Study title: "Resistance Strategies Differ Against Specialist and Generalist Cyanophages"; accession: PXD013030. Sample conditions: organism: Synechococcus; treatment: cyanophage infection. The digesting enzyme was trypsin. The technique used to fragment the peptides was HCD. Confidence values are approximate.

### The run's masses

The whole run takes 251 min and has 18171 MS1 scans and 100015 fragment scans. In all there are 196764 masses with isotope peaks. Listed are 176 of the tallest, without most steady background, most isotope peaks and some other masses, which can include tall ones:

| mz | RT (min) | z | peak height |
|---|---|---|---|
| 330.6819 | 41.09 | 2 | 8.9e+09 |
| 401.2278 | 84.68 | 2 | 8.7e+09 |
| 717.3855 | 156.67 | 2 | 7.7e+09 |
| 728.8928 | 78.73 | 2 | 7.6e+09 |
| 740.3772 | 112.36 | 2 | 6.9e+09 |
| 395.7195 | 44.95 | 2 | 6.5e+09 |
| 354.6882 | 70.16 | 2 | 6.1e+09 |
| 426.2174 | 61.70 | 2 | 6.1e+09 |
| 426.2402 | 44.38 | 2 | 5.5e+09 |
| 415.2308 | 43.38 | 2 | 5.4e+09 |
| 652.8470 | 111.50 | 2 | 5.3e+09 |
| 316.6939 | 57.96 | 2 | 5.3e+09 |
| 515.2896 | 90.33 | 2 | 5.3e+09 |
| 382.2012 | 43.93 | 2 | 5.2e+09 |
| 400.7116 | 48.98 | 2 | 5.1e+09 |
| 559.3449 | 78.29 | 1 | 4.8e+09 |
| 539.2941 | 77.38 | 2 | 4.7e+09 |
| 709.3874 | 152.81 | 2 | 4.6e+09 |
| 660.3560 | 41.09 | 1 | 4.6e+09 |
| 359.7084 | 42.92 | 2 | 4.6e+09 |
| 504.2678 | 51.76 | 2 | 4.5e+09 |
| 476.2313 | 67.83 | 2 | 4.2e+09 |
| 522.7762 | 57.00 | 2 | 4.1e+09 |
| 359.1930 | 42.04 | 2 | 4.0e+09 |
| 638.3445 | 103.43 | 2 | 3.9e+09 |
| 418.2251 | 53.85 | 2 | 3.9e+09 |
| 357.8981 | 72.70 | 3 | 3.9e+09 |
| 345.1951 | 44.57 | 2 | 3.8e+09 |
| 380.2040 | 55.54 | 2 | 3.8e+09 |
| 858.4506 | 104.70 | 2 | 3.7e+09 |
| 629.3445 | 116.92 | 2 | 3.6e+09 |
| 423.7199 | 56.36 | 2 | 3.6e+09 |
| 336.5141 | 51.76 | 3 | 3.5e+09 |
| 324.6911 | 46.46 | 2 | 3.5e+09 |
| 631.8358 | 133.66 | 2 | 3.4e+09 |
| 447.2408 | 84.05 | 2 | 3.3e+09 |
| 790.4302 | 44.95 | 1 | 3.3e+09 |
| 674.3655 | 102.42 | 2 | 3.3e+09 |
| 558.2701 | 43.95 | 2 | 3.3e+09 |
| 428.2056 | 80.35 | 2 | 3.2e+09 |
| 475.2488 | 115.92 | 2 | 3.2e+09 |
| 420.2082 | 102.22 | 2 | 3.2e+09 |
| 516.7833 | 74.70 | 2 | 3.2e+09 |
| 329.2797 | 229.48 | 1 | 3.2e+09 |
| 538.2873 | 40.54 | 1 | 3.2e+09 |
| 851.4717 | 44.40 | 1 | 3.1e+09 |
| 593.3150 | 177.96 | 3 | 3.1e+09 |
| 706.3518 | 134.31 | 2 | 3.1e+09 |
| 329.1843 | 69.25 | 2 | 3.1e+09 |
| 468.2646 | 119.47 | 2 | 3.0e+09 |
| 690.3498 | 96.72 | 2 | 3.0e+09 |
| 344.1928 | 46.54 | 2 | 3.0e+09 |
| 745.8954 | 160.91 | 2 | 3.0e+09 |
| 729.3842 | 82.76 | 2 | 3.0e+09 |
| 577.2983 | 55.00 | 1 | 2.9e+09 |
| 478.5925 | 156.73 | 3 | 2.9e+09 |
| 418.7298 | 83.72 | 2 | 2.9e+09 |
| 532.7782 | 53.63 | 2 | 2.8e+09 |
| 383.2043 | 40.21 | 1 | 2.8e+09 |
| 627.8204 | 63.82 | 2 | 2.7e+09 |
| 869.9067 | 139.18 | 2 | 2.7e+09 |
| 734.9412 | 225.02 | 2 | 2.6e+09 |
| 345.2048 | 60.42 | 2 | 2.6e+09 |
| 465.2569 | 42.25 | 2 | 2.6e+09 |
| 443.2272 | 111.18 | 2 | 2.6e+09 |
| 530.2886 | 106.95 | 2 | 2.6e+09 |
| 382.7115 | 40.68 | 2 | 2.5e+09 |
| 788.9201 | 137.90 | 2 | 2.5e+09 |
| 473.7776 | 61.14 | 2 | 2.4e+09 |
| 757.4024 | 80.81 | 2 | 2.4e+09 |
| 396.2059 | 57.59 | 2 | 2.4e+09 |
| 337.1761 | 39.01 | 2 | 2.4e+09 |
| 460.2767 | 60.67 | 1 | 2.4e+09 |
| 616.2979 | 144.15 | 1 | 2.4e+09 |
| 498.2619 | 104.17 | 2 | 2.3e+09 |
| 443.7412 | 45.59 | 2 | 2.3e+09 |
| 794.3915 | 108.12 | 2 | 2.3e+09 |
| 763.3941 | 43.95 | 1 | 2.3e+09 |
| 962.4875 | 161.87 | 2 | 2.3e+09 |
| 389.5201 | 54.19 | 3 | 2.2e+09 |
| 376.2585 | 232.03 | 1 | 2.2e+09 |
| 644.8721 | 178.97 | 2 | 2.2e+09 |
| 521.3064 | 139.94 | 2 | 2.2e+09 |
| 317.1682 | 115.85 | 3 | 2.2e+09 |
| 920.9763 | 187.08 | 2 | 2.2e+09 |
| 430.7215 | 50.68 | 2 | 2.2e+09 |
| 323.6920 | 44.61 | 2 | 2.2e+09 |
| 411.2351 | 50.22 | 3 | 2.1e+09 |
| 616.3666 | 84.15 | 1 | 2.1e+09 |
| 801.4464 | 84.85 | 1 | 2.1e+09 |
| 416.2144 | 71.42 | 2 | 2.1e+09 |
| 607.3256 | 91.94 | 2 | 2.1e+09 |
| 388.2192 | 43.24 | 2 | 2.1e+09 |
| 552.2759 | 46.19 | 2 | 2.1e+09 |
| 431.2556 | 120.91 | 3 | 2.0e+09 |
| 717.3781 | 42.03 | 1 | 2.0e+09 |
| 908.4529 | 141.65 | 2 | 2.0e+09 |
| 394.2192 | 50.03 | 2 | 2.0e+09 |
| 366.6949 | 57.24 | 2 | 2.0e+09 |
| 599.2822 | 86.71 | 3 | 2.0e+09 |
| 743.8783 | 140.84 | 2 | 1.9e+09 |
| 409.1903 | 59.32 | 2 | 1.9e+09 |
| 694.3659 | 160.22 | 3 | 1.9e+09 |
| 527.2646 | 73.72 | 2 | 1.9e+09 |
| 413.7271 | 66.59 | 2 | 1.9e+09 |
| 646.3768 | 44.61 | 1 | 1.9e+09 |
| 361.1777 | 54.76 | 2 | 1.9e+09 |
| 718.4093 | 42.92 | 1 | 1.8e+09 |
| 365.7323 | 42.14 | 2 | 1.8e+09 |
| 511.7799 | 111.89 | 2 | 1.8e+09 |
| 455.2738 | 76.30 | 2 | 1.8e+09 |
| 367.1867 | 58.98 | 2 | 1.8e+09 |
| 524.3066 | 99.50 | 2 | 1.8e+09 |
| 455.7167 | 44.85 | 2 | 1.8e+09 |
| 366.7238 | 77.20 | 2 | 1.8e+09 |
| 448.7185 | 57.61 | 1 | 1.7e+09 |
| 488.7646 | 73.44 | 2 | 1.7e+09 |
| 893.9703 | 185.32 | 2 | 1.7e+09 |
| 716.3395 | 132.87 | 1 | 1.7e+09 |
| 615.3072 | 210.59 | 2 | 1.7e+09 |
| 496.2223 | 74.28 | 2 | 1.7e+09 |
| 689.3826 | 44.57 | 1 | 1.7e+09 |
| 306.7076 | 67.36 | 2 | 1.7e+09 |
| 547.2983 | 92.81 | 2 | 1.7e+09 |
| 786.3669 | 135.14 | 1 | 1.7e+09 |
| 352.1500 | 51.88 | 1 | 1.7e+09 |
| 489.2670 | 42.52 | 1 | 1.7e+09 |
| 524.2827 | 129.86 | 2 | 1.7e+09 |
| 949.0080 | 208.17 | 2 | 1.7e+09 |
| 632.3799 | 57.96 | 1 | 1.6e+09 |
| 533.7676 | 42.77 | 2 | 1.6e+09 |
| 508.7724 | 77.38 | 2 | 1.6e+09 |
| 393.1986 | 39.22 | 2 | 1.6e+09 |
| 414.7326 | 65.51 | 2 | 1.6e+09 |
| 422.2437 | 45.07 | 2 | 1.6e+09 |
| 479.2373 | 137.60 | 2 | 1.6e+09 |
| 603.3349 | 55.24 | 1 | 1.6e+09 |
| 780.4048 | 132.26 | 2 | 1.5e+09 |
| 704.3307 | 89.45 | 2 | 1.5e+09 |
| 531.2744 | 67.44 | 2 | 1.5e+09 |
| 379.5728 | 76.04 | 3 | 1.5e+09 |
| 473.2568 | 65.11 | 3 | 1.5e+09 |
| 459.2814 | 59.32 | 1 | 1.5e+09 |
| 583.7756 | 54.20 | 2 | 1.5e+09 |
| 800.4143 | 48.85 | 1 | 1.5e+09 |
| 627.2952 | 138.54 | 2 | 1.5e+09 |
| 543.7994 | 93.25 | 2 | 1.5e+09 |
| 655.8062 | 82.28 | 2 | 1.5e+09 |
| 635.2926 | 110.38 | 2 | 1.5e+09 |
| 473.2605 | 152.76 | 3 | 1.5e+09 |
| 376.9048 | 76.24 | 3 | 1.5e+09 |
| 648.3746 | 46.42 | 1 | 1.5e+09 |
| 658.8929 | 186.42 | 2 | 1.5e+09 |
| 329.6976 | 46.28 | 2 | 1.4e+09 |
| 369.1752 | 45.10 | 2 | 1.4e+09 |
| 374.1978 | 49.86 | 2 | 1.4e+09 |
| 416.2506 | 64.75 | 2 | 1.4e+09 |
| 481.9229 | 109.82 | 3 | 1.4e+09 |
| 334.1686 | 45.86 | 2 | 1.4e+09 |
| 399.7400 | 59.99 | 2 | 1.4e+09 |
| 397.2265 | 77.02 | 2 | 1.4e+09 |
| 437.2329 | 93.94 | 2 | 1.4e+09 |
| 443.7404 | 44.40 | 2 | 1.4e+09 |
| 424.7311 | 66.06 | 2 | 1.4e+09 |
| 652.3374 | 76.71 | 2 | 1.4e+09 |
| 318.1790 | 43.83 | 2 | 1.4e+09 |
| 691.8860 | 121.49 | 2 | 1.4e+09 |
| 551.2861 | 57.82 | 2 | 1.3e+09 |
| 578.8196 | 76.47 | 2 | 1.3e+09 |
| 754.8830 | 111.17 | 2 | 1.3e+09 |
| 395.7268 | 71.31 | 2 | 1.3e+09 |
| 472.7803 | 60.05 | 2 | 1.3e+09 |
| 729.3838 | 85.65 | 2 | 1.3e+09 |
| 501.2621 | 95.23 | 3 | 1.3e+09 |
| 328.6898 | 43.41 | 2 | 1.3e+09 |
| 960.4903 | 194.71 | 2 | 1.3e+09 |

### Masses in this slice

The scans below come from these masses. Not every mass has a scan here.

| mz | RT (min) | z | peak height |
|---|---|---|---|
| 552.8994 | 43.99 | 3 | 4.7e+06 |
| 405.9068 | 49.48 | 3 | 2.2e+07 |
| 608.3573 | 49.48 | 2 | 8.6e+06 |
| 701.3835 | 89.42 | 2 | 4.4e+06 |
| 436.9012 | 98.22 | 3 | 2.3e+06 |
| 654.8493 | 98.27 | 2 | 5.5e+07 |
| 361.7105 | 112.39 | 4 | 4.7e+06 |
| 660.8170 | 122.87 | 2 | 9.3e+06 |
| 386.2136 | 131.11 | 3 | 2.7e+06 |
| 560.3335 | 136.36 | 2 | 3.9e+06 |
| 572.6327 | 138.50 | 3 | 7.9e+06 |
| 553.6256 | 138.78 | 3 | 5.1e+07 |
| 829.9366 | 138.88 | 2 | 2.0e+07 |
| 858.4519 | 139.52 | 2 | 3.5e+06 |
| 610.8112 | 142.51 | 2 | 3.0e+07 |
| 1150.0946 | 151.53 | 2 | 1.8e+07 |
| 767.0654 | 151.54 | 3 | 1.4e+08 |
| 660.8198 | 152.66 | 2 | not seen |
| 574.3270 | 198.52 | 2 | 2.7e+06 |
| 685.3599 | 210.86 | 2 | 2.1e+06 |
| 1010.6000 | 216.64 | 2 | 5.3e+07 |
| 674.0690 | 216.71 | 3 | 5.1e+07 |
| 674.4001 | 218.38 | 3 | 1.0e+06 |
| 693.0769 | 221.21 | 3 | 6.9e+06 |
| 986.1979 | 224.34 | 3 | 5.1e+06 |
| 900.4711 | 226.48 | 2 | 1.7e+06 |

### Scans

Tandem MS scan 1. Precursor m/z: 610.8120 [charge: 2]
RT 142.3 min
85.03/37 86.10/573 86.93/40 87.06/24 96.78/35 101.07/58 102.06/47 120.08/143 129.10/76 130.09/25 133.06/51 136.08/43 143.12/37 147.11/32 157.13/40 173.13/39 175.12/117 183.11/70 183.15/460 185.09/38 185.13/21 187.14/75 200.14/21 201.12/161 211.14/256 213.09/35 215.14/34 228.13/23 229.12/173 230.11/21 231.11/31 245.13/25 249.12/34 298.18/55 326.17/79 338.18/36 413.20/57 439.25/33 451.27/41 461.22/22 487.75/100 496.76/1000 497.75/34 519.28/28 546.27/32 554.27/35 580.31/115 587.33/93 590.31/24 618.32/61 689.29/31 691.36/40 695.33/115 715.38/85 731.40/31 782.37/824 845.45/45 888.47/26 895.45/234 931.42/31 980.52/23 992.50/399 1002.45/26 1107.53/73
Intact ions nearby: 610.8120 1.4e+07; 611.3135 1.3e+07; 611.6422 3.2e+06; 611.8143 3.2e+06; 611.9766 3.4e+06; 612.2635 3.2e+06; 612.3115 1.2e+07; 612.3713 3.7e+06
Likeliest peptide: IDPLSDELYR (confidence 99%)
Assignments: [(86.10, "immonium L/I"), (102.06, "immonium E"), (136.08, "immonium Y"), (175.12, "y1"), (183.15, "int. PL-CO"), (185.09, "int. DP-CO"), (201.12, "a2"), (211.14, "int. PL"), (213.09, "int. DP"), (229.12, "b2"), (298.18, "a3"), (326.17, "b3"), (338.18, "y2"), (413.20, "int. DPLS"), (439.25, "b4"), (451.27, "y3"), (487.75, "y8-H2O²⁺"), (496.76, "y8²⁺"), (554.27, "y9²⁺"), (580.31, "y4"), (695.33, "y5"), (782.37, "y6"), (895.45, "y7"), (992.50, "y8"), (1107.53, "y9")]

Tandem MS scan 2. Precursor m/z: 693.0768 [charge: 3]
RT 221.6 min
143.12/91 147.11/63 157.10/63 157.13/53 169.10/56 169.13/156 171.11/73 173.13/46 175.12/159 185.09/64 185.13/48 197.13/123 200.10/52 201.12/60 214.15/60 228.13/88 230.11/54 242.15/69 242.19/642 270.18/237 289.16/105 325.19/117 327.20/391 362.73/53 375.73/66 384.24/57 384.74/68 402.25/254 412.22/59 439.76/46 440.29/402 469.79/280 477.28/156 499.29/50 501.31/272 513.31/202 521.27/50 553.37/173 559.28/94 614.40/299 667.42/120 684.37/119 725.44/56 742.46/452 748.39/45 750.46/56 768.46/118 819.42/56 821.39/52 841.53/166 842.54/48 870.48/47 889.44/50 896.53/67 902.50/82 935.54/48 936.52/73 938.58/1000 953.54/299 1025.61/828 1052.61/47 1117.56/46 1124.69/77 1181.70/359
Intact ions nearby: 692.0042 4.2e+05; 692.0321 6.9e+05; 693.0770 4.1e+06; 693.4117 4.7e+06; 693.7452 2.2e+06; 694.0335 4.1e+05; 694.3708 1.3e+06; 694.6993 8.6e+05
Likeliest peptide: (+57.02)-VIGLLNTQGVSPVQLVLNR (confidence 85%)
Assignments: [(143.12, "int. IG-CO"), (157.10, "b1"), (169.13, "int. PV-CO"), (171.11, "int. IG"), (175.12, "y1"), (185.09, "int. SP"), (197.13, "int. PV"), (214.15, "int. QL-CO"), (228.13, "int. LN"), (230.11, "int. TQ"), (242.15, "int. QL"), (242.19, "a2"), (270.18, "b2"), (289.16, "y2"), (325.19, "int. PVQ"), (327.20, "b3"), (402.25, "y3"), (412.22, "int. SPVQ"), (440.29, "b4"), (469.79, "y8²⁺"), (501.31, "y4"), (513.31, "y9²⁺"), (553.37, "b5"), (614.40, "y5"), (742.46, "y6"), (750.46, "b7-H2O"), (768.46, "b7"), (841.53, "y7"), (936.52, "b9-NH3"), (938.58, "y8"), (953.54, "b9"), (1025.61, "y9"), (1052.61, "b10"), (1124.69, "y10"), (1181.70, "y11")]

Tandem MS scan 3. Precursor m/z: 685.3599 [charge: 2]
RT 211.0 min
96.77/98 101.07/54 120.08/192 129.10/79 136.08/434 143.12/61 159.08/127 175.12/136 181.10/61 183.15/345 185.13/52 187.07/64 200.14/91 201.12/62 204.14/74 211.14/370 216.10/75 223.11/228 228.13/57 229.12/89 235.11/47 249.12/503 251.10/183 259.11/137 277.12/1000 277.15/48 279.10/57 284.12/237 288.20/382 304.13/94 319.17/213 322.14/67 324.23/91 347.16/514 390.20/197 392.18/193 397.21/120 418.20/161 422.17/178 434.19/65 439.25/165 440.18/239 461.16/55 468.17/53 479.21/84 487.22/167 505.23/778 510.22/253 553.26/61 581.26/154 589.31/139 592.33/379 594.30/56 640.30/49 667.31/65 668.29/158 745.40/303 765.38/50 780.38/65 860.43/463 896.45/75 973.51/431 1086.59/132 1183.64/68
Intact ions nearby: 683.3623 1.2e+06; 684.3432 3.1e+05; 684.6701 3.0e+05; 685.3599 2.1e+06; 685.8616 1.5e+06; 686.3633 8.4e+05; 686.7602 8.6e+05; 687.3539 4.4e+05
Likeliest peptide: DAPLLDGVWDLR (confidence 99%)
Assignments: [(159.08, "a2"), (175.12, "y1"), (187.07, "b2"), (284.12, "b3"), (288.20, "y2"), (324.23, "int. PLL"), (397.21, "b4"), (439.25, "int. PLLD"), (589.31, "y4"), (592.33, "y10²⁺"), (745.40, "y6"), (860.43, "y7"), (973.51, "y8"), (1086.59, "y9"), (1183.64, "y10")]

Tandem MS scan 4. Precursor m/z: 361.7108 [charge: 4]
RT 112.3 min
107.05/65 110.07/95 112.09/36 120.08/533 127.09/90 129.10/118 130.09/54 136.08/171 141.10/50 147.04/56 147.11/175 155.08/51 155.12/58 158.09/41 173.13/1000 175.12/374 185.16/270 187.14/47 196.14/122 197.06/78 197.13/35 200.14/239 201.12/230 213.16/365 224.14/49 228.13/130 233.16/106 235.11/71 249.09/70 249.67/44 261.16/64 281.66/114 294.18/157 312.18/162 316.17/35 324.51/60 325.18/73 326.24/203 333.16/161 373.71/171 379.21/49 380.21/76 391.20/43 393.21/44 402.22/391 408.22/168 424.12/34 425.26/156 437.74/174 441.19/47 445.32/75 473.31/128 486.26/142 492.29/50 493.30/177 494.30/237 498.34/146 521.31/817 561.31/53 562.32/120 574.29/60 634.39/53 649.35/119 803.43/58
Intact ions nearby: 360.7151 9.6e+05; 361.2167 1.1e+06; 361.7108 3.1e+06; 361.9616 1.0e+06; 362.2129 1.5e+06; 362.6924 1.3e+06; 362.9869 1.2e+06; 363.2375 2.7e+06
Likeliest peptide: LVIFPAGPSHIHR (confidence 99%)
Assignments: [(110.07, "immonium H"), (112.09, "immonium R-NH3"), (120.08, "immonium F"), (127.09, "int. GP-CO"), (155.08, "int. GP"), (158.09, "y1-NH3"), (175.12, "y1"), (185.16, "a2"), (213.16, "b2"), (233.16, "int. IF-CO"), (261.16, "int. IF"), (281.66, "y4²⁺"), (312.18, "y2"), (316.17, "y5-H2O²⁺"), (324.51, "y9³⁺"), (325.18, "y5²⁺"), (326.24, "b3"), (373.71, "y6²⁺"), (393.21, "y7-H2O²⁺"), (402.22, "y7²⁺"), (425.26, "y3"), (437.74, "y8²⁺"), (445.32, "a4"), (473.31, "b4"), (486.26, "y9²⁺"), (562.32, "y4"), (649.35, "y5"), (803.43, "y7")]

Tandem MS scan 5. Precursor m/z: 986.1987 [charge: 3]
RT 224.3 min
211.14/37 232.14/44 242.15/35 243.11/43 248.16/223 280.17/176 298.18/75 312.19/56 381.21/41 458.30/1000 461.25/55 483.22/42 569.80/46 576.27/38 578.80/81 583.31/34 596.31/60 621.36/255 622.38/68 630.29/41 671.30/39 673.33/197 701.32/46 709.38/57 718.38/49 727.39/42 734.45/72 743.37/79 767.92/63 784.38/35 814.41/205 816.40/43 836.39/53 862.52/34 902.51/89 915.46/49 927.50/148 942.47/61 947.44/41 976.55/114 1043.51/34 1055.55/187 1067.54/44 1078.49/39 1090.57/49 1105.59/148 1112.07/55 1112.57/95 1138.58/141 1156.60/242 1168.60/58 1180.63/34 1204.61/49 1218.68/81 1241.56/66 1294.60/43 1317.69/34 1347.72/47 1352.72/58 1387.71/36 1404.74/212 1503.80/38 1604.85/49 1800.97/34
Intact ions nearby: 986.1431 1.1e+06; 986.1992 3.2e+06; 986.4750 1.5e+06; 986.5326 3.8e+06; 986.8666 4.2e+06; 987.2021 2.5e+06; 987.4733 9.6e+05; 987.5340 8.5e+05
Likeliest peptide: LPADAQFALQTPVTVGELENQLYPITK (confidence 99%)
Assignments: [(211.14, "b2"), (242.15, "int. LQ"), (243.11, "int. NQ"), (248.16, "y2"), (280.17, "int. TPV-H2O"), (298.18, "int. TPV"), (312.19, "int. PIT"), (458.30, "y4"), (483.22, "int. PADAQ"), (583.31, "int. PVTVGE"), (596.31, "b6"), (621.36, "y5"), (630.29, "int. PADAQF"), (734.45, "y6"), (743.37, "b7"), (814.41, "b8"), (927.50, "b9"), (976.55, "y8"), (1055.55, "b10"), (1105.59, "y9"), (1138.58, "b11-H2O"), (1156.60, "b11"), (1218.68, "y10"), (1347.72, "y11"), (1352.72, "b13"), (1387.71, "y12-NH3"), (1404.74, "y12"), (1503.80, "y13"), (1604.85, "y14"), (1800.97, "y16")]

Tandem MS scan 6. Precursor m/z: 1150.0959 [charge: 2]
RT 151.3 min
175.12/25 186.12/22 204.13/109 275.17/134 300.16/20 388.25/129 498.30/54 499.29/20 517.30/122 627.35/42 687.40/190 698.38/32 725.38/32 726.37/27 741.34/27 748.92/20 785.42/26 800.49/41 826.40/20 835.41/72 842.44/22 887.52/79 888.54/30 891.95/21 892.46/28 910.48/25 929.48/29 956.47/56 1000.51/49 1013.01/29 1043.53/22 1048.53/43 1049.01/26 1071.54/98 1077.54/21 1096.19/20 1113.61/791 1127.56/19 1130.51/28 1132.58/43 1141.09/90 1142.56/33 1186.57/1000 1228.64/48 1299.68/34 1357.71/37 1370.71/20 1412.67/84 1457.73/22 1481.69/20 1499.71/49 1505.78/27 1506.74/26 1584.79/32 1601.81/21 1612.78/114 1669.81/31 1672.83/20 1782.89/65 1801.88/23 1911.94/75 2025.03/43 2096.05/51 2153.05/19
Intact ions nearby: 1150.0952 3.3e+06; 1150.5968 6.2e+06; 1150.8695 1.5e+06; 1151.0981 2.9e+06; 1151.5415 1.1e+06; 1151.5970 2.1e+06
Likeliest peptide: LIRDEASGSAADPESIGIELAGK (confidence 99%)
Assignments: [(186.12, "y2-H2O"), (204.13, "y2"), (275.17, "y3"), (300.16, "int. GIE"), (388.25, "y4"), (498.30, "b4"), (499.29, "y5-H2O"), (517.30, "y5"), (627.35, "b5"), (687.40, "y7"), (698.38, "b6"), (741.34, "b15-H2O²⁺"), (785.42, "b7"), (800.49, "y8"), (826.40, "b17-H2O²⁺"), (835.41, "b17²⁺"), (842.44, "b8"), (887.52, "y9"), (891.95, "b18²⁺"), (929.48, "b9"), (956.47, "b19²⁺"), (1000.51, "b10"), (1013.01, "b20²⁺"), (1048.53, "b21²⁺"), (1071.54, "b11"), (1113.61, "y11"), (1141.09, "p-H2O²⁺"), (1186.57, "b12"), (1228.64, "y12"), (1299.68, "y13"), (1370.71, "y14"), (1412.67, "b14"), (1457.73, "y15"), (1481.69, "b15-H2O"), (1499.71, "b15"), (1584.79, "y17-NH3"), (1601.81, "y17"), (1612.78, "b16"), (1669.81, "b17"), (1672.83, "y18"), (1782.89, "b18"), (1801.88, "y19"), (1911.94, "b19"), (2025.03, "b20"), (2096.05, "b21"), (2153.05, "b22")]

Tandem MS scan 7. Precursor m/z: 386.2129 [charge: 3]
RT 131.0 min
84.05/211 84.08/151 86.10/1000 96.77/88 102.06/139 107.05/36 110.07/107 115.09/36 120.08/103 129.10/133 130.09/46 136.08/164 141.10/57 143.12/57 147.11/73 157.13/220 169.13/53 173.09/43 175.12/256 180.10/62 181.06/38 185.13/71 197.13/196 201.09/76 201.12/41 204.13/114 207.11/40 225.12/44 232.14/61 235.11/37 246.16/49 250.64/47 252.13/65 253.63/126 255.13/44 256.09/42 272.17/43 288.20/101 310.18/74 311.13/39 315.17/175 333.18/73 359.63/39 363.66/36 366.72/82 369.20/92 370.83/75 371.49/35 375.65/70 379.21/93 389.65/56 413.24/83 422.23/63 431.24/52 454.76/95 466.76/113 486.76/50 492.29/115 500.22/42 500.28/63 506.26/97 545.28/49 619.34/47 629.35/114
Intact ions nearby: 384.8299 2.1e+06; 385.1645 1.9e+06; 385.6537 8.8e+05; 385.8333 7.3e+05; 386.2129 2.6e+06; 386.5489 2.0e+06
Likeliest peptide: AIM(+15.99)PVHLFGR (confidence 45%); ALM(+15.99)PVHLFGR (confidence 45%)
Assignments for the leading candidate: [(86.10, "immonium L/I"), (110.07, "immonium H"), (120.08, "immonium F"), (157.13, "a2"), (175.12, "y1"), (185.13, "b2"), (232.14, "y2"), (333.18, "b6²⁺"), (379.21, "y3"), (413.24, "y7²⁺"), (454.76, "y8-CH4SO²⁺"), (486.76, "y8²⁺"), (492.29, "y4"), (629.35, "y5")]

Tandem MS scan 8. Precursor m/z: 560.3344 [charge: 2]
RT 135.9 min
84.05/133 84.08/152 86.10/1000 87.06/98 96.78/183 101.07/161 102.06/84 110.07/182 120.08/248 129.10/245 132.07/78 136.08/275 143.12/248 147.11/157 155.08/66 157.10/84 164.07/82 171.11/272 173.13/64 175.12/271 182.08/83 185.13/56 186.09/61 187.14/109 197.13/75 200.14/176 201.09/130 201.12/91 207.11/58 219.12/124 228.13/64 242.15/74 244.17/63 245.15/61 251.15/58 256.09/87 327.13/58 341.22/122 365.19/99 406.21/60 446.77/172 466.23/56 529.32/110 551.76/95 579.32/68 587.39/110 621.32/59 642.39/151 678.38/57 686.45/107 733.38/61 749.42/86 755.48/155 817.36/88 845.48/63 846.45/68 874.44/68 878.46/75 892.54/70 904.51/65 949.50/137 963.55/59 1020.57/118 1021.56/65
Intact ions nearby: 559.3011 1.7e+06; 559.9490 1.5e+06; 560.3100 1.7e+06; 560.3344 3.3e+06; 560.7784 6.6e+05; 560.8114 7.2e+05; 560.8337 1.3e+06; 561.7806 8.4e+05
Likeliest peptide: (+57.02)-GLHLLSGLPR (confidence 70%)
Assignments: [(86.10, "immonium L/I"), (87.06, "a1"), (110.07, "immonium H"), (175.12, "y1"), (200.14, "a2"), (228.13, "b2"), (365.19, "b3"), (446.77, "y8²⁺"), (529.32, "y5"), (642.39, "y6"), (755.48, "y7"), (892.54, "y8")]

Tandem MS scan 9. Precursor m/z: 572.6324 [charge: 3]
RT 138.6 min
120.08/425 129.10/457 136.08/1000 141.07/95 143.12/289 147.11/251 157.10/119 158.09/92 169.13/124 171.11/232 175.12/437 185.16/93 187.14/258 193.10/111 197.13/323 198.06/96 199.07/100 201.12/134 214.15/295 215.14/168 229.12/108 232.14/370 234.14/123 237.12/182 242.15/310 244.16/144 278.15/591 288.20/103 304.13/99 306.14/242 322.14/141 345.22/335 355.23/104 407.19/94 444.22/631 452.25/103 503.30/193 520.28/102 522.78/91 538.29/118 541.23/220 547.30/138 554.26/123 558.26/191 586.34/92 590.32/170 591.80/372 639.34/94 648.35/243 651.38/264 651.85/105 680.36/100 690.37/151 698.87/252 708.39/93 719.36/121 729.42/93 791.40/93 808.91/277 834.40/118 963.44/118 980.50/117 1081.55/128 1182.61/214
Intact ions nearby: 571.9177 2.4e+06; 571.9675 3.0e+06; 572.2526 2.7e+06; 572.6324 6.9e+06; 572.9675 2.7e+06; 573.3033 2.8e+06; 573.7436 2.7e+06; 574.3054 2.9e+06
Likeliest peptide: VGYTITTDK(+57.02)LDAFSK (confidence 45%); VGYTITTD(+57.02)KLDAFSK (confidence 25%)
Assignments for the leading candidate: [(120.08, "immonium F"), (129.10, "a2"), (136.08, "immonium Y"), (147.11, "y1"), (157.10, "b2"), (234.14, "y2"), (304.13, "int. GYT-H2O"), (306.14, "int. AFS"), (322.14, "int. GYT"), (452.25, "y4"), (591.80, "y10²⁺"), (639.34, "y11-H2O²⁺"), (648.35, "y11²⁺"), (680.36, "y6"), (690.37, "y12-NH3²⁺"), (698.87, "y12²⁺"), (808.91, "y14²⁺"), (980.50, "y8"), (1081.55, "y9"), (1182.61, "y10")]

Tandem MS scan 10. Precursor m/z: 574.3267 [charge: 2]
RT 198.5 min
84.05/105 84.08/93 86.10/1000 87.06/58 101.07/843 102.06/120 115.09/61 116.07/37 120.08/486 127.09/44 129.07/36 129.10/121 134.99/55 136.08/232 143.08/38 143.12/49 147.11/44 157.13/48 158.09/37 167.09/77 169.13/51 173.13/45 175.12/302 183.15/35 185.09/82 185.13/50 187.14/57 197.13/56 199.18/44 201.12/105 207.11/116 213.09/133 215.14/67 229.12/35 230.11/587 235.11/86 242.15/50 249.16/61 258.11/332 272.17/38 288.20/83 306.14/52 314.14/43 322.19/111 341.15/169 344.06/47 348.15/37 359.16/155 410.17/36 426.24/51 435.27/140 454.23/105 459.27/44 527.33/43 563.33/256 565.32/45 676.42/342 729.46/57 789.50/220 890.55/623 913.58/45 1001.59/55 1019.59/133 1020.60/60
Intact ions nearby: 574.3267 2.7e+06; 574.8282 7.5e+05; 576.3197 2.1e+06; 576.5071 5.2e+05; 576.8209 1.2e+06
Likeliest peptide: (+57.02)-AETLLQLFR (confidence 85%)
Assignments: [(84.05, "immonium E-H2O"), (86.10, "immonium L/I"), (101.07, "a1"), (102.06, "immonium E"), (120.08, "immonium F"), (129.07, "b1"), (158.09, "y1-NH3"), (175.12, "y1"), (187.14, "int. TL-CO"), (197.13, "int. TL-H2O"), (215.14, "int. TL"), (230.11, "a2"), (242.15, "int. LQ"), (258.11, "b2"), (322.19, "y2"), (341.15, "b3-H2O"), (359.16, "b3"), (435.27, "y3"), (454.23, "b4-H2O"), (563.33, "y4"), (565.32, "p-H2O²⁺"), (676.42, "y5"), (789.50, "y6"), (890.55, "y7"), (1001.59, "y8-H2O"), (1019.59, "y8")]

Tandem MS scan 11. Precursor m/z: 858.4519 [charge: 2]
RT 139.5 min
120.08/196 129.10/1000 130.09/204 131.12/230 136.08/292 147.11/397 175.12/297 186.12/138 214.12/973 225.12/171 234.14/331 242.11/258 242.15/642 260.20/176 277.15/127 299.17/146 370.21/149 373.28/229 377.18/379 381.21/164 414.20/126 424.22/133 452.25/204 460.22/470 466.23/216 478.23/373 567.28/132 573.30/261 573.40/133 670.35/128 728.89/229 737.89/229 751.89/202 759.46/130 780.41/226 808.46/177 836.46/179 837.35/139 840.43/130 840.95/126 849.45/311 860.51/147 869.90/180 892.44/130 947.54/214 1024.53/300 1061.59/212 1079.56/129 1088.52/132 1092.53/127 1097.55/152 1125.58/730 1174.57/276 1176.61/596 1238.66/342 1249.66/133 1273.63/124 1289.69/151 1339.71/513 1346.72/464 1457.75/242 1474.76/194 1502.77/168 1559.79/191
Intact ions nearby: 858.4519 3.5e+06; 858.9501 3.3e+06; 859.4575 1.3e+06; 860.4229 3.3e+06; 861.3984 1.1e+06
Likeliest peptide: (+57.02)-VGYTITTDKLDAFSK (confidence 90%)
Assignments: [(120.08, "immonium F"), (129.10, "a1"), (130.09, "y1-NH3"), (136.08, "immonium Y"), (147.11, "y1"), (186.12, "a2"), (214.12, "b2"), (234.14, "y2"), (377.18, "b3"), (381.21, "y3"), (452.25, "y4"), (460.22, "b4-H2O"), (478.23, "b4"), (567.28, "y5"), (573.30, "b5-H2O"), (670.35, "y12²⁺"), (751.89, "y13²⁺"), (808.46, "y7"), (849.45, "p-H2O²⁺"), (1024.53, "y9"), (1125.58, "y10"), (1238.66, "y11"), (1339.71, "y12"), (1502.77, "y13"), (1559.79, "y14")]

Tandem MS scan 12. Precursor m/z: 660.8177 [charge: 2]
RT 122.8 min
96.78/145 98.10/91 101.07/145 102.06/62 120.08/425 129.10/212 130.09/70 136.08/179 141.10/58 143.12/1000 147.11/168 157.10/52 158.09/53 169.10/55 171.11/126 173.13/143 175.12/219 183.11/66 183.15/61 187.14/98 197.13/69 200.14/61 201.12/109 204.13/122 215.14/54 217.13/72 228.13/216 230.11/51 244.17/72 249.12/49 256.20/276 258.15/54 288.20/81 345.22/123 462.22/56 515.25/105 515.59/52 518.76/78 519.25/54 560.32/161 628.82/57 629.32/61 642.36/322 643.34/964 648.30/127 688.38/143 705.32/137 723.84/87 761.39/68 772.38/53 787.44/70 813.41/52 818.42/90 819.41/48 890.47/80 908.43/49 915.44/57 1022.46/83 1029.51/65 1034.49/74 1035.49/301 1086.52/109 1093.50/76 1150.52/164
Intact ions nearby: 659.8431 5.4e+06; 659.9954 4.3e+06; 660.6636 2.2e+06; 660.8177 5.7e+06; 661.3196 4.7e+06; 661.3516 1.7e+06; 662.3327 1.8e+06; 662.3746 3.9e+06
Likeliest peptide: (+57.02)-IGANM(+15.99)IWDAEK (confidence 85%)
Assignments: [(102.06, "immonium E"), (129.10, "y1-H2O"), (130.09, "y1-NH3"), (143.12, "a1"), (147.11, "y1"), (171.11, "b1"), (200.14, "a2"), (228.13, "b2"), (258.15, "y2-H2O"), (462.22, "y4"), (628.82, "p-CH4SO²⁺"), (629.32, "p-CH4SO²⁺ M+1"), (648.30, "y5"), (761.39, "y6"), (908.43, "y7"), (1022.46, "y8"), (1029.51, "y9-CH4SO"), (1093.50, "y9"), (1150.52, "y10")]

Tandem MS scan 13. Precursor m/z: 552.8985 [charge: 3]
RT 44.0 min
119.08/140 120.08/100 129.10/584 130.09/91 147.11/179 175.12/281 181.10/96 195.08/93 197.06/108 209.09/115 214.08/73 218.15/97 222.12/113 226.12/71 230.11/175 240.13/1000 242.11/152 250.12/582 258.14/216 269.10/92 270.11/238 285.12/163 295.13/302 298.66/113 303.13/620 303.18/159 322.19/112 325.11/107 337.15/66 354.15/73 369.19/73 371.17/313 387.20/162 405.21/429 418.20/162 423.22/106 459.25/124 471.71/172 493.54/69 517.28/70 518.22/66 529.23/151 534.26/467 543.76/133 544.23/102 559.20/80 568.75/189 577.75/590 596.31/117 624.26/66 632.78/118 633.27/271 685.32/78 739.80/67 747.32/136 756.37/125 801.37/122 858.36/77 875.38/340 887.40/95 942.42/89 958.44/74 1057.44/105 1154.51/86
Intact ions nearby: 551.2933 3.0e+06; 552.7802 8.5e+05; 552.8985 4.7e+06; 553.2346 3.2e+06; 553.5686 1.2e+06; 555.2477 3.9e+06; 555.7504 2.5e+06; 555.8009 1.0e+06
Likeliest peptide: (+42.01)-M(+15.99)DAQPNGSSDHHFR (confidence 90%)
Assignments: [(120.08, "immonium F"), (175.12, "y1"), (298.66, "y4²⁺"), (322.19, "y2"), (459.25, "y3"), (471.71, "y8²⁺"), (568.75, "y10-NH3²⁺"), (596.31, "y4"), (632.78, "y11-NH3²⁺"), (942.42, "y8")]

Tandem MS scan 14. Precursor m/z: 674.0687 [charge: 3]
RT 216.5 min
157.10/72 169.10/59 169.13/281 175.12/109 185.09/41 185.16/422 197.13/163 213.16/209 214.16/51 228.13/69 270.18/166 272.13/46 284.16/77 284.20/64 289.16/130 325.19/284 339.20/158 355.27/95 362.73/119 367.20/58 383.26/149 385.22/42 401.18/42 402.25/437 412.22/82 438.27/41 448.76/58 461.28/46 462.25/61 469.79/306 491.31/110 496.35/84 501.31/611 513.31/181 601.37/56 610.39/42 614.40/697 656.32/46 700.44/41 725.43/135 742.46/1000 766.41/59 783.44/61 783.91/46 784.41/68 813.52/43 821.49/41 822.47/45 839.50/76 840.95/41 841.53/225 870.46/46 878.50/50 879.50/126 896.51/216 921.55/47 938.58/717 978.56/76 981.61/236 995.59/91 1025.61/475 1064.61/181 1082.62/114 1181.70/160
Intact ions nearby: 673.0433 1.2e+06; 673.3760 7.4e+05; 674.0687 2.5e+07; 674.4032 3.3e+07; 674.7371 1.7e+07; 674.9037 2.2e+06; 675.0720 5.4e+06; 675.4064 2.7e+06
Relative to scan 2, the neutral mass is about 57.02 Da lighter. Recurring here: that scan's y5, y6, y7, y8, y8²⁺, y9, y9²⁺ and y11. Shifted by that mass: that scan's b2 to 213.16, b3 to 270.18, b4 to 383.26, b5 to 496.35, b9 to 896.51.
Likeliest peptide: VIGLLNTQGVSPVQLVLNR (confidence 99%)
Assignments: [(157.10, "int. GV"), (169.13, "int. PV-CO"), (175.12, "y1"), (185.09, "int. SP"), (185.16, "a2"), (197.13, "int. PV"), (213.16, "b2"), (228.13, "int. LN"), (270.18, "b3"), (272.13, "y2-NH3"), (284.16, "int. VSP"), (284.20, "int. IGL"), (289.16, "y2"), (325.19, "int. PVQ"), (355.27, "a4"), (383.26, "b4"), (385.22, "y3-NH3"), (401.18, "int. NTQG"), (402.25, "y3"), (412.22, "int. SPVQ"), (438.27, "int. PVQL"), (461.28, "y8-NH3²⁺"), (469.79, "y8²⁺"), (496.35, "b5"), (501.31, "y4"), (513.31, "y9²⁺"), (610.39, "b6"), (614.40, "y5"), (725.43, "y6-NH3"), (742.46, "y6"), (821.49, "b8-H2O"), (822.47, "b8-NH3"), (839.50, "b8"), (841.53, "y7"), (878.50, "b9-H2O"), (879.50, "b9-NH3"), (896.51, "b9"), (921.55, "y8-NH3"), (938.58, "y8"), (978.56, "b10-NH3"), (995.59, "b10"), (1025.61, "y9"), (1064.61, "b11-H2O"), (1082.62, "b11"), (1181.70, "y11")]

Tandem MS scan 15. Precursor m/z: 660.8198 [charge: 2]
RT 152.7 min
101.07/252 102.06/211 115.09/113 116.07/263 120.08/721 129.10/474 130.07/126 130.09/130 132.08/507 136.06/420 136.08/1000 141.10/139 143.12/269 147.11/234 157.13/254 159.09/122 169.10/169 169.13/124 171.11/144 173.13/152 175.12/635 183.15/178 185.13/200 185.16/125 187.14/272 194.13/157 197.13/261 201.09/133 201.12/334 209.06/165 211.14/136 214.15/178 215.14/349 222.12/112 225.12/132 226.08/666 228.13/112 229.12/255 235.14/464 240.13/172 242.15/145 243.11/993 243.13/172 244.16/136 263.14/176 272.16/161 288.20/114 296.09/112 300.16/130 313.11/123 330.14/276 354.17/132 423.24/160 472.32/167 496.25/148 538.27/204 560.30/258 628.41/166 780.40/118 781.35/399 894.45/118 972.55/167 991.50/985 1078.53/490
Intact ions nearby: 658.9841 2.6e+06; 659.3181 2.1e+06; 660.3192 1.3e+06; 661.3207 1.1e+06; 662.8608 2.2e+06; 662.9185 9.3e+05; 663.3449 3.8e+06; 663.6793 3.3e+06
Likeliest peptide: NQSPIGWDFTR (confidence 99%)
Assignments: [(101.07, "immonium Q"), (120.08, "immonium F"), (159.09, "immonium W"), (175.12, "y1"), (226.08, "b2-NH3"), (243.11, "b2"), (313.11, "b3-NH3"), (330.14, "b3"), (354.17, "y5-NH3²⁺"), (423.24, "y3"), (496.25, "y8²⁺"), (538.27, "y4"), (894.45, "y7"), (991.50, "y8"), (1078.53, "y9")]

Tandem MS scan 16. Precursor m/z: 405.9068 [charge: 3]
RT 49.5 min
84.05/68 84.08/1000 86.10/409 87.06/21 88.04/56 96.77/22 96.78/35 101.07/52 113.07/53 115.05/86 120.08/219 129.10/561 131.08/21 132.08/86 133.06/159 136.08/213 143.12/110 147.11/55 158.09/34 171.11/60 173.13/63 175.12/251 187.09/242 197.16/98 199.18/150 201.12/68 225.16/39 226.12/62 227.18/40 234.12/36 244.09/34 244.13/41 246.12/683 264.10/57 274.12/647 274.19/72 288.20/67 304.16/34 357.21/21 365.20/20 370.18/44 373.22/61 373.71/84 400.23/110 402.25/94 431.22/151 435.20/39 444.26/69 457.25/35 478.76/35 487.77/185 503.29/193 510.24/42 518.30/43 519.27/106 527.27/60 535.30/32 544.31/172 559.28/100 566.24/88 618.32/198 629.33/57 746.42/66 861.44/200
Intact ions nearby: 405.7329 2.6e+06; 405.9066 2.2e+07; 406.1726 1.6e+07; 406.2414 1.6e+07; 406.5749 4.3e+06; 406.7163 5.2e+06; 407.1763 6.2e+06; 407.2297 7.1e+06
Likeliest peptide: KLIDKDTQVR (confidence 99%)
Assignments: [(84.05, "immonium Q-NH3"), (84.08, "immonium K-NH3"), (86.10, "immonium L/I"), (88.04, "immonium D"), (101.07, "immonium Q"), (158.09, "y1-NH3"), (175.12, "y1"), (225.16, "b2-NH3"), (274.19, "y2"), (357.21, "b6²⁺"), (365.20, "y6-NH3²⁺"), (373.71, "y6²⁺"), (400.23, "p-NH3³⁺"), (402.25, "y3"), (431.22, "y7²⁺"), (478.76, "y8-H2O²⁺"), (487.77, "y8²⁺"), (503.29, "y4"), (535.30, "y9-H2O²⁺"), (544.31, "y9²⁺"), (618.32, "y5"), (746.42, "y6"), (861.44, "y7")]

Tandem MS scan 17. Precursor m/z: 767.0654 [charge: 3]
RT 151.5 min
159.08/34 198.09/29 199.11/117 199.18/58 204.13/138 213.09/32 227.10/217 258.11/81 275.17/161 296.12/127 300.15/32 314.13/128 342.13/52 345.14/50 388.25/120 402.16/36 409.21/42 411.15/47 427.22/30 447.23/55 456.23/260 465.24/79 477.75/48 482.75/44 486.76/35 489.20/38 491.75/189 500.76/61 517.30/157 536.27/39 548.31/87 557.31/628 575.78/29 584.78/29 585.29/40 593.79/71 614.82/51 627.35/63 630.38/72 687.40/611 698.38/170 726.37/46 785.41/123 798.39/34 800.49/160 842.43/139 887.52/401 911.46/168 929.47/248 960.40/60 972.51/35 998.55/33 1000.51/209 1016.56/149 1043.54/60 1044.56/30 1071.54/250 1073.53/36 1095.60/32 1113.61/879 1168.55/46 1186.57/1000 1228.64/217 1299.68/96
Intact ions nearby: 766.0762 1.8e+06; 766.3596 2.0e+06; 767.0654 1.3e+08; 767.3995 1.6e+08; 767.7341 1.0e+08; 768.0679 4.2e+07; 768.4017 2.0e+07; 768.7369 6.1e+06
Same neutral mass as scan 6, at another charge and at about the same time. The peaks in common include scan 6's y4, y5, y7, y8, y9, y11, y12 and y13.
Likeliest peptide: LIRDEASGSAADPESIGIELAGK (confidence 99%)
Assignments: [(159.08, "int. AS"), (199.11, "int. PE-CO"), (199.18, "a2"), (204.13, "y2"), (213.09, "int. DP"), (227.10, "int. PE"), (258.11, "int. AAD"), (275.17, "y3"), (296.12, "int. PES-H2O"), (300.15, "int. GIE"), (314.13, "int. PES"), (342.13, "int. DPE"), (345.14, "int. EASG"), (388.25, "y4"), (427.22, "int. PESI"), (456.23, "b9-H2O²⁺"), (465.24, "b9²⁺"), (491.75, "b10-H2O²⁺"), (500.76, "b10²⁺"), (517.30, "y5"), (536.27, "b11²⁺"), (548.31, "y11-H2O²⁺"), (557.31, "y11²⁺"), (584.78, "b12-H2O²⁺"), (593.79, "b12²⁺"), (614.82, "y12²⁺"), (627.35, "b5"), (630.38, "y6"), (687.40, "y7"), (698.38, "b6"), (785.41, "b7"), (798.39, "b16-NH3²⁺"), (800.49, "y8"), (842.43, "b8"), (887.52, "y9"), (911.46, "b9-H2O"), (929.47, "b9"), (972.51, "a10"), (998.55, "y10-H2O"), (1000.51, "b10"), (1016.56, "y10"), (1071.54, "b11"), (1095.60, "y11-H2O"), (1113.61, "y11"), (1168.55, "b12-H2O"), (1186.57, "b12"), (1228.64, "y12"), (1299.68, "y13")]

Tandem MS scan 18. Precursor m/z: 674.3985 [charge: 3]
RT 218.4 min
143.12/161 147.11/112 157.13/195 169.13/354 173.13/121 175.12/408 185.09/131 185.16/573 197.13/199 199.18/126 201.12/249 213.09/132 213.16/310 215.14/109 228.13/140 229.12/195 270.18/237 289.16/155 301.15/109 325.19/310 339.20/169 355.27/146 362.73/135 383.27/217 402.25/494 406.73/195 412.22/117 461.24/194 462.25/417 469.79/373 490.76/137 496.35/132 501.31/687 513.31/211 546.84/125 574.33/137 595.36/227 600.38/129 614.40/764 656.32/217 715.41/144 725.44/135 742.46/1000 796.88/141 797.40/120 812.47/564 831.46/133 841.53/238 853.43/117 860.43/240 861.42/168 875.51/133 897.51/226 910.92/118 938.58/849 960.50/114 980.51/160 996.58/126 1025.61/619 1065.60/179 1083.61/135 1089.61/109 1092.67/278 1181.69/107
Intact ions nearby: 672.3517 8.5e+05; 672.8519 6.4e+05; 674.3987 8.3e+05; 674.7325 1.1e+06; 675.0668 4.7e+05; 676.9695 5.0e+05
Relative to scan 14, this peptide measures about 0.99 Da heavier. The peaks in common include that scan's y5, y6, y7, y8, y8²⁺, y9, y9²⁺ and y11. Shifted by that mass: scan 14's b9 to 897.51, b10 to 996.58, b11 to 1083.61.
Likeliest peptide: VIGLLN(+0.98)TQGVSPVQLVLNR (confidence 75%); VIGLLNTQ(+0.98)GVSPVQLVLNR (confidence 20%)
Assignments for the leading candidate: [(169.13, "int. PV-CO"), (175.12, "y1"), (185.09, "int. SP"), (185.16, "a2"), (197.13, "int. PV"), (201.12, "int. LN(+0.98)-CO"), (213.16, "b2"), (228.13, "int. VQ"), (229.12, "int. LN(+0.98)"), (270.18, "b3"), (289.16, "y2"), (325.19, "int. PVQ"), (355.27, "a4"), (383.27, "b4"), (402.25, "y3"), (412.22, "int. SPVQ"), (469.79, "y8²⁺"), (496.35, "b5"), (501.31, "y4"), (513.31, "y9²⁺"), (614.40, "y5"), (725.44, "y6-NH3"), (742.46, "y6"), (841.53, "y7"), (897.51, "b9"), (938.58, "y8"), (996.58, "b10"), (1025.61, "y9"), (1065.60, "b11-H2O"), (1083.61, "b11"), (1181.69, "y11")]

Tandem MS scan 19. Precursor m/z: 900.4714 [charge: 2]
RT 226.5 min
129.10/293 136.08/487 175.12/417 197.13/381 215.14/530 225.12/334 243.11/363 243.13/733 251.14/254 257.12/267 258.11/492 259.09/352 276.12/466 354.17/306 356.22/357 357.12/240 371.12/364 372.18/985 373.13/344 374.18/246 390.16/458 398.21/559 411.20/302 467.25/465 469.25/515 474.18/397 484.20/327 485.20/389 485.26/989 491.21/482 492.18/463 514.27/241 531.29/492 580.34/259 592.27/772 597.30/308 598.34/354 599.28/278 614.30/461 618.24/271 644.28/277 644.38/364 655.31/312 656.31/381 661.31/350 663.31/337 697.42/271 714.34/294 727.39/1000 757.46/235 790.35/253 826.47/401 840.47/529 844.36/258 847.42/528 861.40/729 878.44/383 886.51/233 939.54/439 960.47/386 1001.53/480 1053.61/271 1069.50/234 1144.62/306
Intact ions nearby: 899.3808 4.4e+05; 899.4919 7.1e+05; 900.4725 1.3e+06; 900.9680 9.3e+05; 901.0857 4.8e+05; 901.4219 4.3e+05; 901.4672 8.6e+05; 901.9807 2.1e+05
Likeliest peptide: EIEIIELVAEGLTNQE (confidence 99%)
Assignments: [(215.14, "a2"), (225.12, "b2-H2O"), (243.11, "int. NQ"), (243.13, "b2"), (258.11, "y2-H2O"), (259.09, "y2-NH3"), (276.12, "y2"), (354.17, "b3-H2O"), (356.22, "int. IEI"), (372.18, "b3"), (373.13, "y3-NH3"), (390.16, "y3"), (467.25, "b4-H2O"), (474.18, "y4-NH3"), (485.26, "b4"), (491.21, "y4"), (580.34, "b5-H2O"), (598.34, "b5"), (661.31, "y6"), (727.39, "b6"), (790.35, "y7"), (840.47, "b7"), (861.40, "y8"), (939.54, "b8"), (960.47, "y9")]

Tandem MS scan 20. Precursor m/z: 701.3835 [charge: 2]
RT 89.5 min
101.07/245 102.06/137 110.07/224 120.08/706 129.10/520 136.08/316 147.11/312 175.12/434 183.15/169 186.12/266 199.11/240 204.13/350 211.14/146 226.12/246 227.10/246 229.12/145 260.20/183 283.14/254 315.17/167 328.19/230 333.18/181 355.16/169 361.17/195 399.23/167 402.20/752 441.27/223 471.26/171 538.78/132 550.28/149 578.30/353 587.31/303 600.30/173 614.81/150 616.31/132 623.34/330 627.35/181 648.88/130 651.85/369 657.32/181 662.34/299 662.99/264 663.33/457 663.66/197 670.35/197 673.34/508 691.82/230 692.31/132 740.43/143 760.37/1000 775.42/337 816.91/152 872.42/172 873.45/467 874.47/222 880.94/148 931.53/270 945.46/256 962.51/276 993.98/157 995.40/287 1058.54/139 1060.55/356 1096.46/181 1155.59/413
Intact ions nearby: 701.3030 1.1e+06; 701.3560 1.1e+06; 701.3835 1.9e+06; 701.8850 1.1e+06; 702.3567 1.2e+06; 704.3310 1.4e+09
Likeliest peptide: VGK(+57.02)EGVISLEEGK (confidence 70%)
Assignments: [(102.06, "immonium E"), (129.10, "a2"), (147.11, "y1"), (186.12, "y2-H2O"), (204.13, "y2"), (315.17, "y3-H2O"), (333.18, "y3"), (399.23, "int. EGVI"), (471.26, "b4"), (623.34, "y11²⁺"), (627.35, "b6"), (651.85, "y12²⁺"), (662.34, "y6"), (740.43, "b7"), (775.42, "y7"), (1060.55, "y10")]

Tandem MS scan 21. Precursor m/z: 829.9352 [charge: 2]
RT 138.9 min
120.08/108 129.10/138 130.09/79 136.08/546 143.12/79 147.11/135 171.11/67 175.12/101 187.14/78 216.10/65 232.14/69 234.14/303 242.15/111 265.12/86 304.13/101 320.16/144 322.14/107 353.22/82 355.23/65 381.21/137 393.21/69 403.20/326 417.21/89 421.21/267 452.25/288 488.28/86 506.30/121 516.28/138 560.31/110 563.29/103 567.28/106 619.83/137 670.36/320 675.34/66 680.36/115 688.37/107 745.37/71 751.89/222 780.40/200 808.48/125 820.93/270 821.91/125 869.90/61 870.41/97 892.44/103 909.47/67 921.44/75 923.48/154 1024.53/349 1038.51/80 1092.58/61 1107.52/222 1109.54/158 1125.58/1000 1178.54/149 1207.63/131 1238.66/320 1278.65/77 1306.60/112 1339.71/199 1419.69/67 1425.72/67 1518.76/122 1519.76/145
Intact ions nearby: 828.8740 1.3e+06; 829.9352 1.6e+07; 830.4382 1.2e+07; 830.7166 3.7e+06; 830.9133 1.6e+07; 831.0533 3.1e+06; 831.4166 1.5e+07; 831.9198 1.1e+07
Against scan 11, the neutral mass is about 57.03 Da lighter. Shared peaks include scan 11's y4, y5, y9, y10, y11, y12, y12²⁺ and y13²⁺.
Likeliest peptide: VGYTITTDKLDAFSK (confidence 99%)
Assignments: [(120.08, "immonium F"), (129.10, "a2"), (130.09, "y1-NH3"), (136.08, "immonium Y"), (147.11, "y1"), (234.14, "y2"), (265.12, "int. YT"), (304.13, "int. GYT-H2O"), (320.16, "b3"), (322.14, "int. GYT"), (381.21, "y3"), (393.21, "a4"), (403.20, "b4-H2O"), (421.21, "b4"), (452.25, "y4"), (516.28, "b5-H2O"), (563.29, "y10²⁺"), (567.28, "y5"), (619.83, "y11²⁺"), (670.36, "y12²⁺"), (680.36, "y6"), (751.89, "y13²⁺"), (780.40, "y14²⁺"), (820.93, "p-H2O²⁺"), (923.48, "y8"), (1024.53, "y9"), (1092.58, "b10"), (1125.58, "y10"), (1207.63, "b11"), (1238.66, "y11"), (1278.65, "b12"), (1339.71, "y12"), (1425.72, "b13")]
Probable second peptide in the scan: QLLQAGELSYNPDGR, charge 2, m/z 830.92; its peaks: y1 175.12, y2 232.14, b2 242.15, b3 355.23, y8 921.44, y11 1178.54, y12 1306.60, y13 1419.69

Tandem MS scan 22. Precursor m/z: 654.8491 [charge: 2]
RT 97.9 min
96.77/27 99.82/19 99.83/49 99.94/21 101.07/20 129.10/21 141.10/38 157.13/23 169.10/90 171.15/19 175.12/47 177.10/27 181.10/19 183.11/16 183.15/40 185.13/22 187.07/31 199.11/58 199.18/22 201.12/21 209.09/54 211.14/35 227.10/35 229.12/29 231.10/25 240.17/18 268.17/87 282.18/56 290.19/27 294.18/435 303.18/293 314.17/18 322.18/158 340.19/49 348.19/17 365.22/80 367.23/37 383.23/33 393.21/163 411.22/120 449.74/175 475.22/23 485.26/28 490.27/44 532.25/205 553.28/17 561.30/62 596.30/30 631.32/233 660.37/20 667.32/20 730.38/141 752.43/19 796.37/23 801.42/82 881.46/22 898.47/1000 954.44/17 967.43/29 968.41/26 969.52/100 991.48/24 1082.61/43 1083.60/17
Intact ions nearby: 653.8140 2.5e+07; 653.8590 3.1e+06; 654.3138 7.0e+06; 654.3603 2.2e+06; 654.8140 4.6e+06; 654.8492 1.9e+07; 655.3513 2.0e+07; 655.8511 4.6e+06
Likeliest peptide: EPLAPAVVGGDQR (confidence 99%)
Assignments: [(101.07, "immonium Q"), (141.10, "int. AP-CO"), (157.13, "int. LA-CO"), (169.10, "int. AP"), (175.12, "y1"), (183.15, "int. PL-CO"), (185.13, "int. LA"), (199.11, "a2"), (209.09, "b2-H2O"), (211.14, "int. PL"), (227.10, "b2"), (268.17, "int. PAV"), (282.18, "int. PLA"), (303.18, "y2"), (322.18, "b3-H2O"), (340.19, "b3"), (367.23, "int. PAVV"), (383.23, "a4"), (393.21, "b4-H2O"), (411.22, "b4"), (449.74, "y9²⁺"), (475.22, "y4"), (485.26, "y10²⁺"), (490.27, "b5-H2O"), (532.25, "y5"), (561.30, "b6-H2O"), (631.32, "y6"), (660.37, "b7-H2O"), (730.38, "y7"), (801.42, "y8"), (898.47, "y9"), (969.52, "y10")]

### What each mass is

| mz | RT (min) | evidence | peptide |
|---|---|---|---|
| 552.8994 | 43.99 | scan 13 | (+42.01)-M(+15.99)DAQPNGSSDHHFR |
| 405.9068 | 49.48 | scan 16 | KLIDKDTQVR |
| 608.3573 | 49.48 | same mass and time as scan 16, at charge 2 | KLIDKDTQVR |
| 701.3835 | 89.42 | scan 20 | VGK(+57.02)EGVISLEEGK (uncertain) |
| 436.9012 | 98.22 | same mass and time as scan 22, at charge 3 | EPLAPAVVGGDQR |
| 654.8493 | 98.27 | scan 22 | EPLAPAVVGGDQR |
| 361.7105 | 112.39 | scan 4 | LVIFPAGPSHIHR |
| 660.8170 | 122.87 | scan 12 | (+57.02)-IGANM(+15.99)IWDAEK |
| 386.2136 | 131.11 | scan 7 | AIM(+15.99)PVHLFGR (I or L uncertain) |
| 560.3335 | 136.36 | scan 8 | (+57.02)-GLHLLSGLPR (uncertain) |
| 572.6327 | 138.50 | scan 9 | VGYTITTDK(+57.02)LDAFSK (only a guess) |
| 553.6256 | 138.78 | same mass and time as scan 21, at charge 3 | VGYTITTDKLDAFSK |
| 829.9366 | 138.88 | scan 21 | VGYTITTDKLDAFSK |
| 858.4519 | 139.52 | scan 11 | (+57.02)-VGYTITTDKLDAFSK |
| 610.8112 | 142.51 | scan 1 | IDPLSDELYR |
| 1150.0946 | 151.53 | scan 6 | LIRDEASGSAADPESIGIELAGK |
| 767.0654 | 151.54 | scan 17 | LIRDEASGSAADPESIGIELAGK |
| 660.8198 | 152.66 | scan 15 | NQSPIGWDFTR |
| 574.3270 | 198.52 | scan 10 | (+57.02)-AETLLQLFR |
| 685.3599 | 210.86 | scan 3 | DAPLLDGVWDLR |
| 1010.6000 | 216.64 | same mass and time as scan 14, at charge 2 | VIGLLNTQGVSPVQLVLNR |
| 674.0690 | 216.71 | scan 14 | VIGLLNTQGVSPVQLVLNR |
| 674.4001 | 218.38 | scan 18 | VIGLLN(+0.98)TQGVSPVQLVLNR (site uncertain) |
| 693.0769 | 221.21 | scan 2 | (+57.02)-VIGLLNTQGVSPVQLVLNR |
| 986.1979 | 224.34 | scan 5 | LPADAQFALQTPVTVGELENQLYPITK |
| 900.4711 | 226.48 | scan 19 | EIEIIELVAEGLTNQE |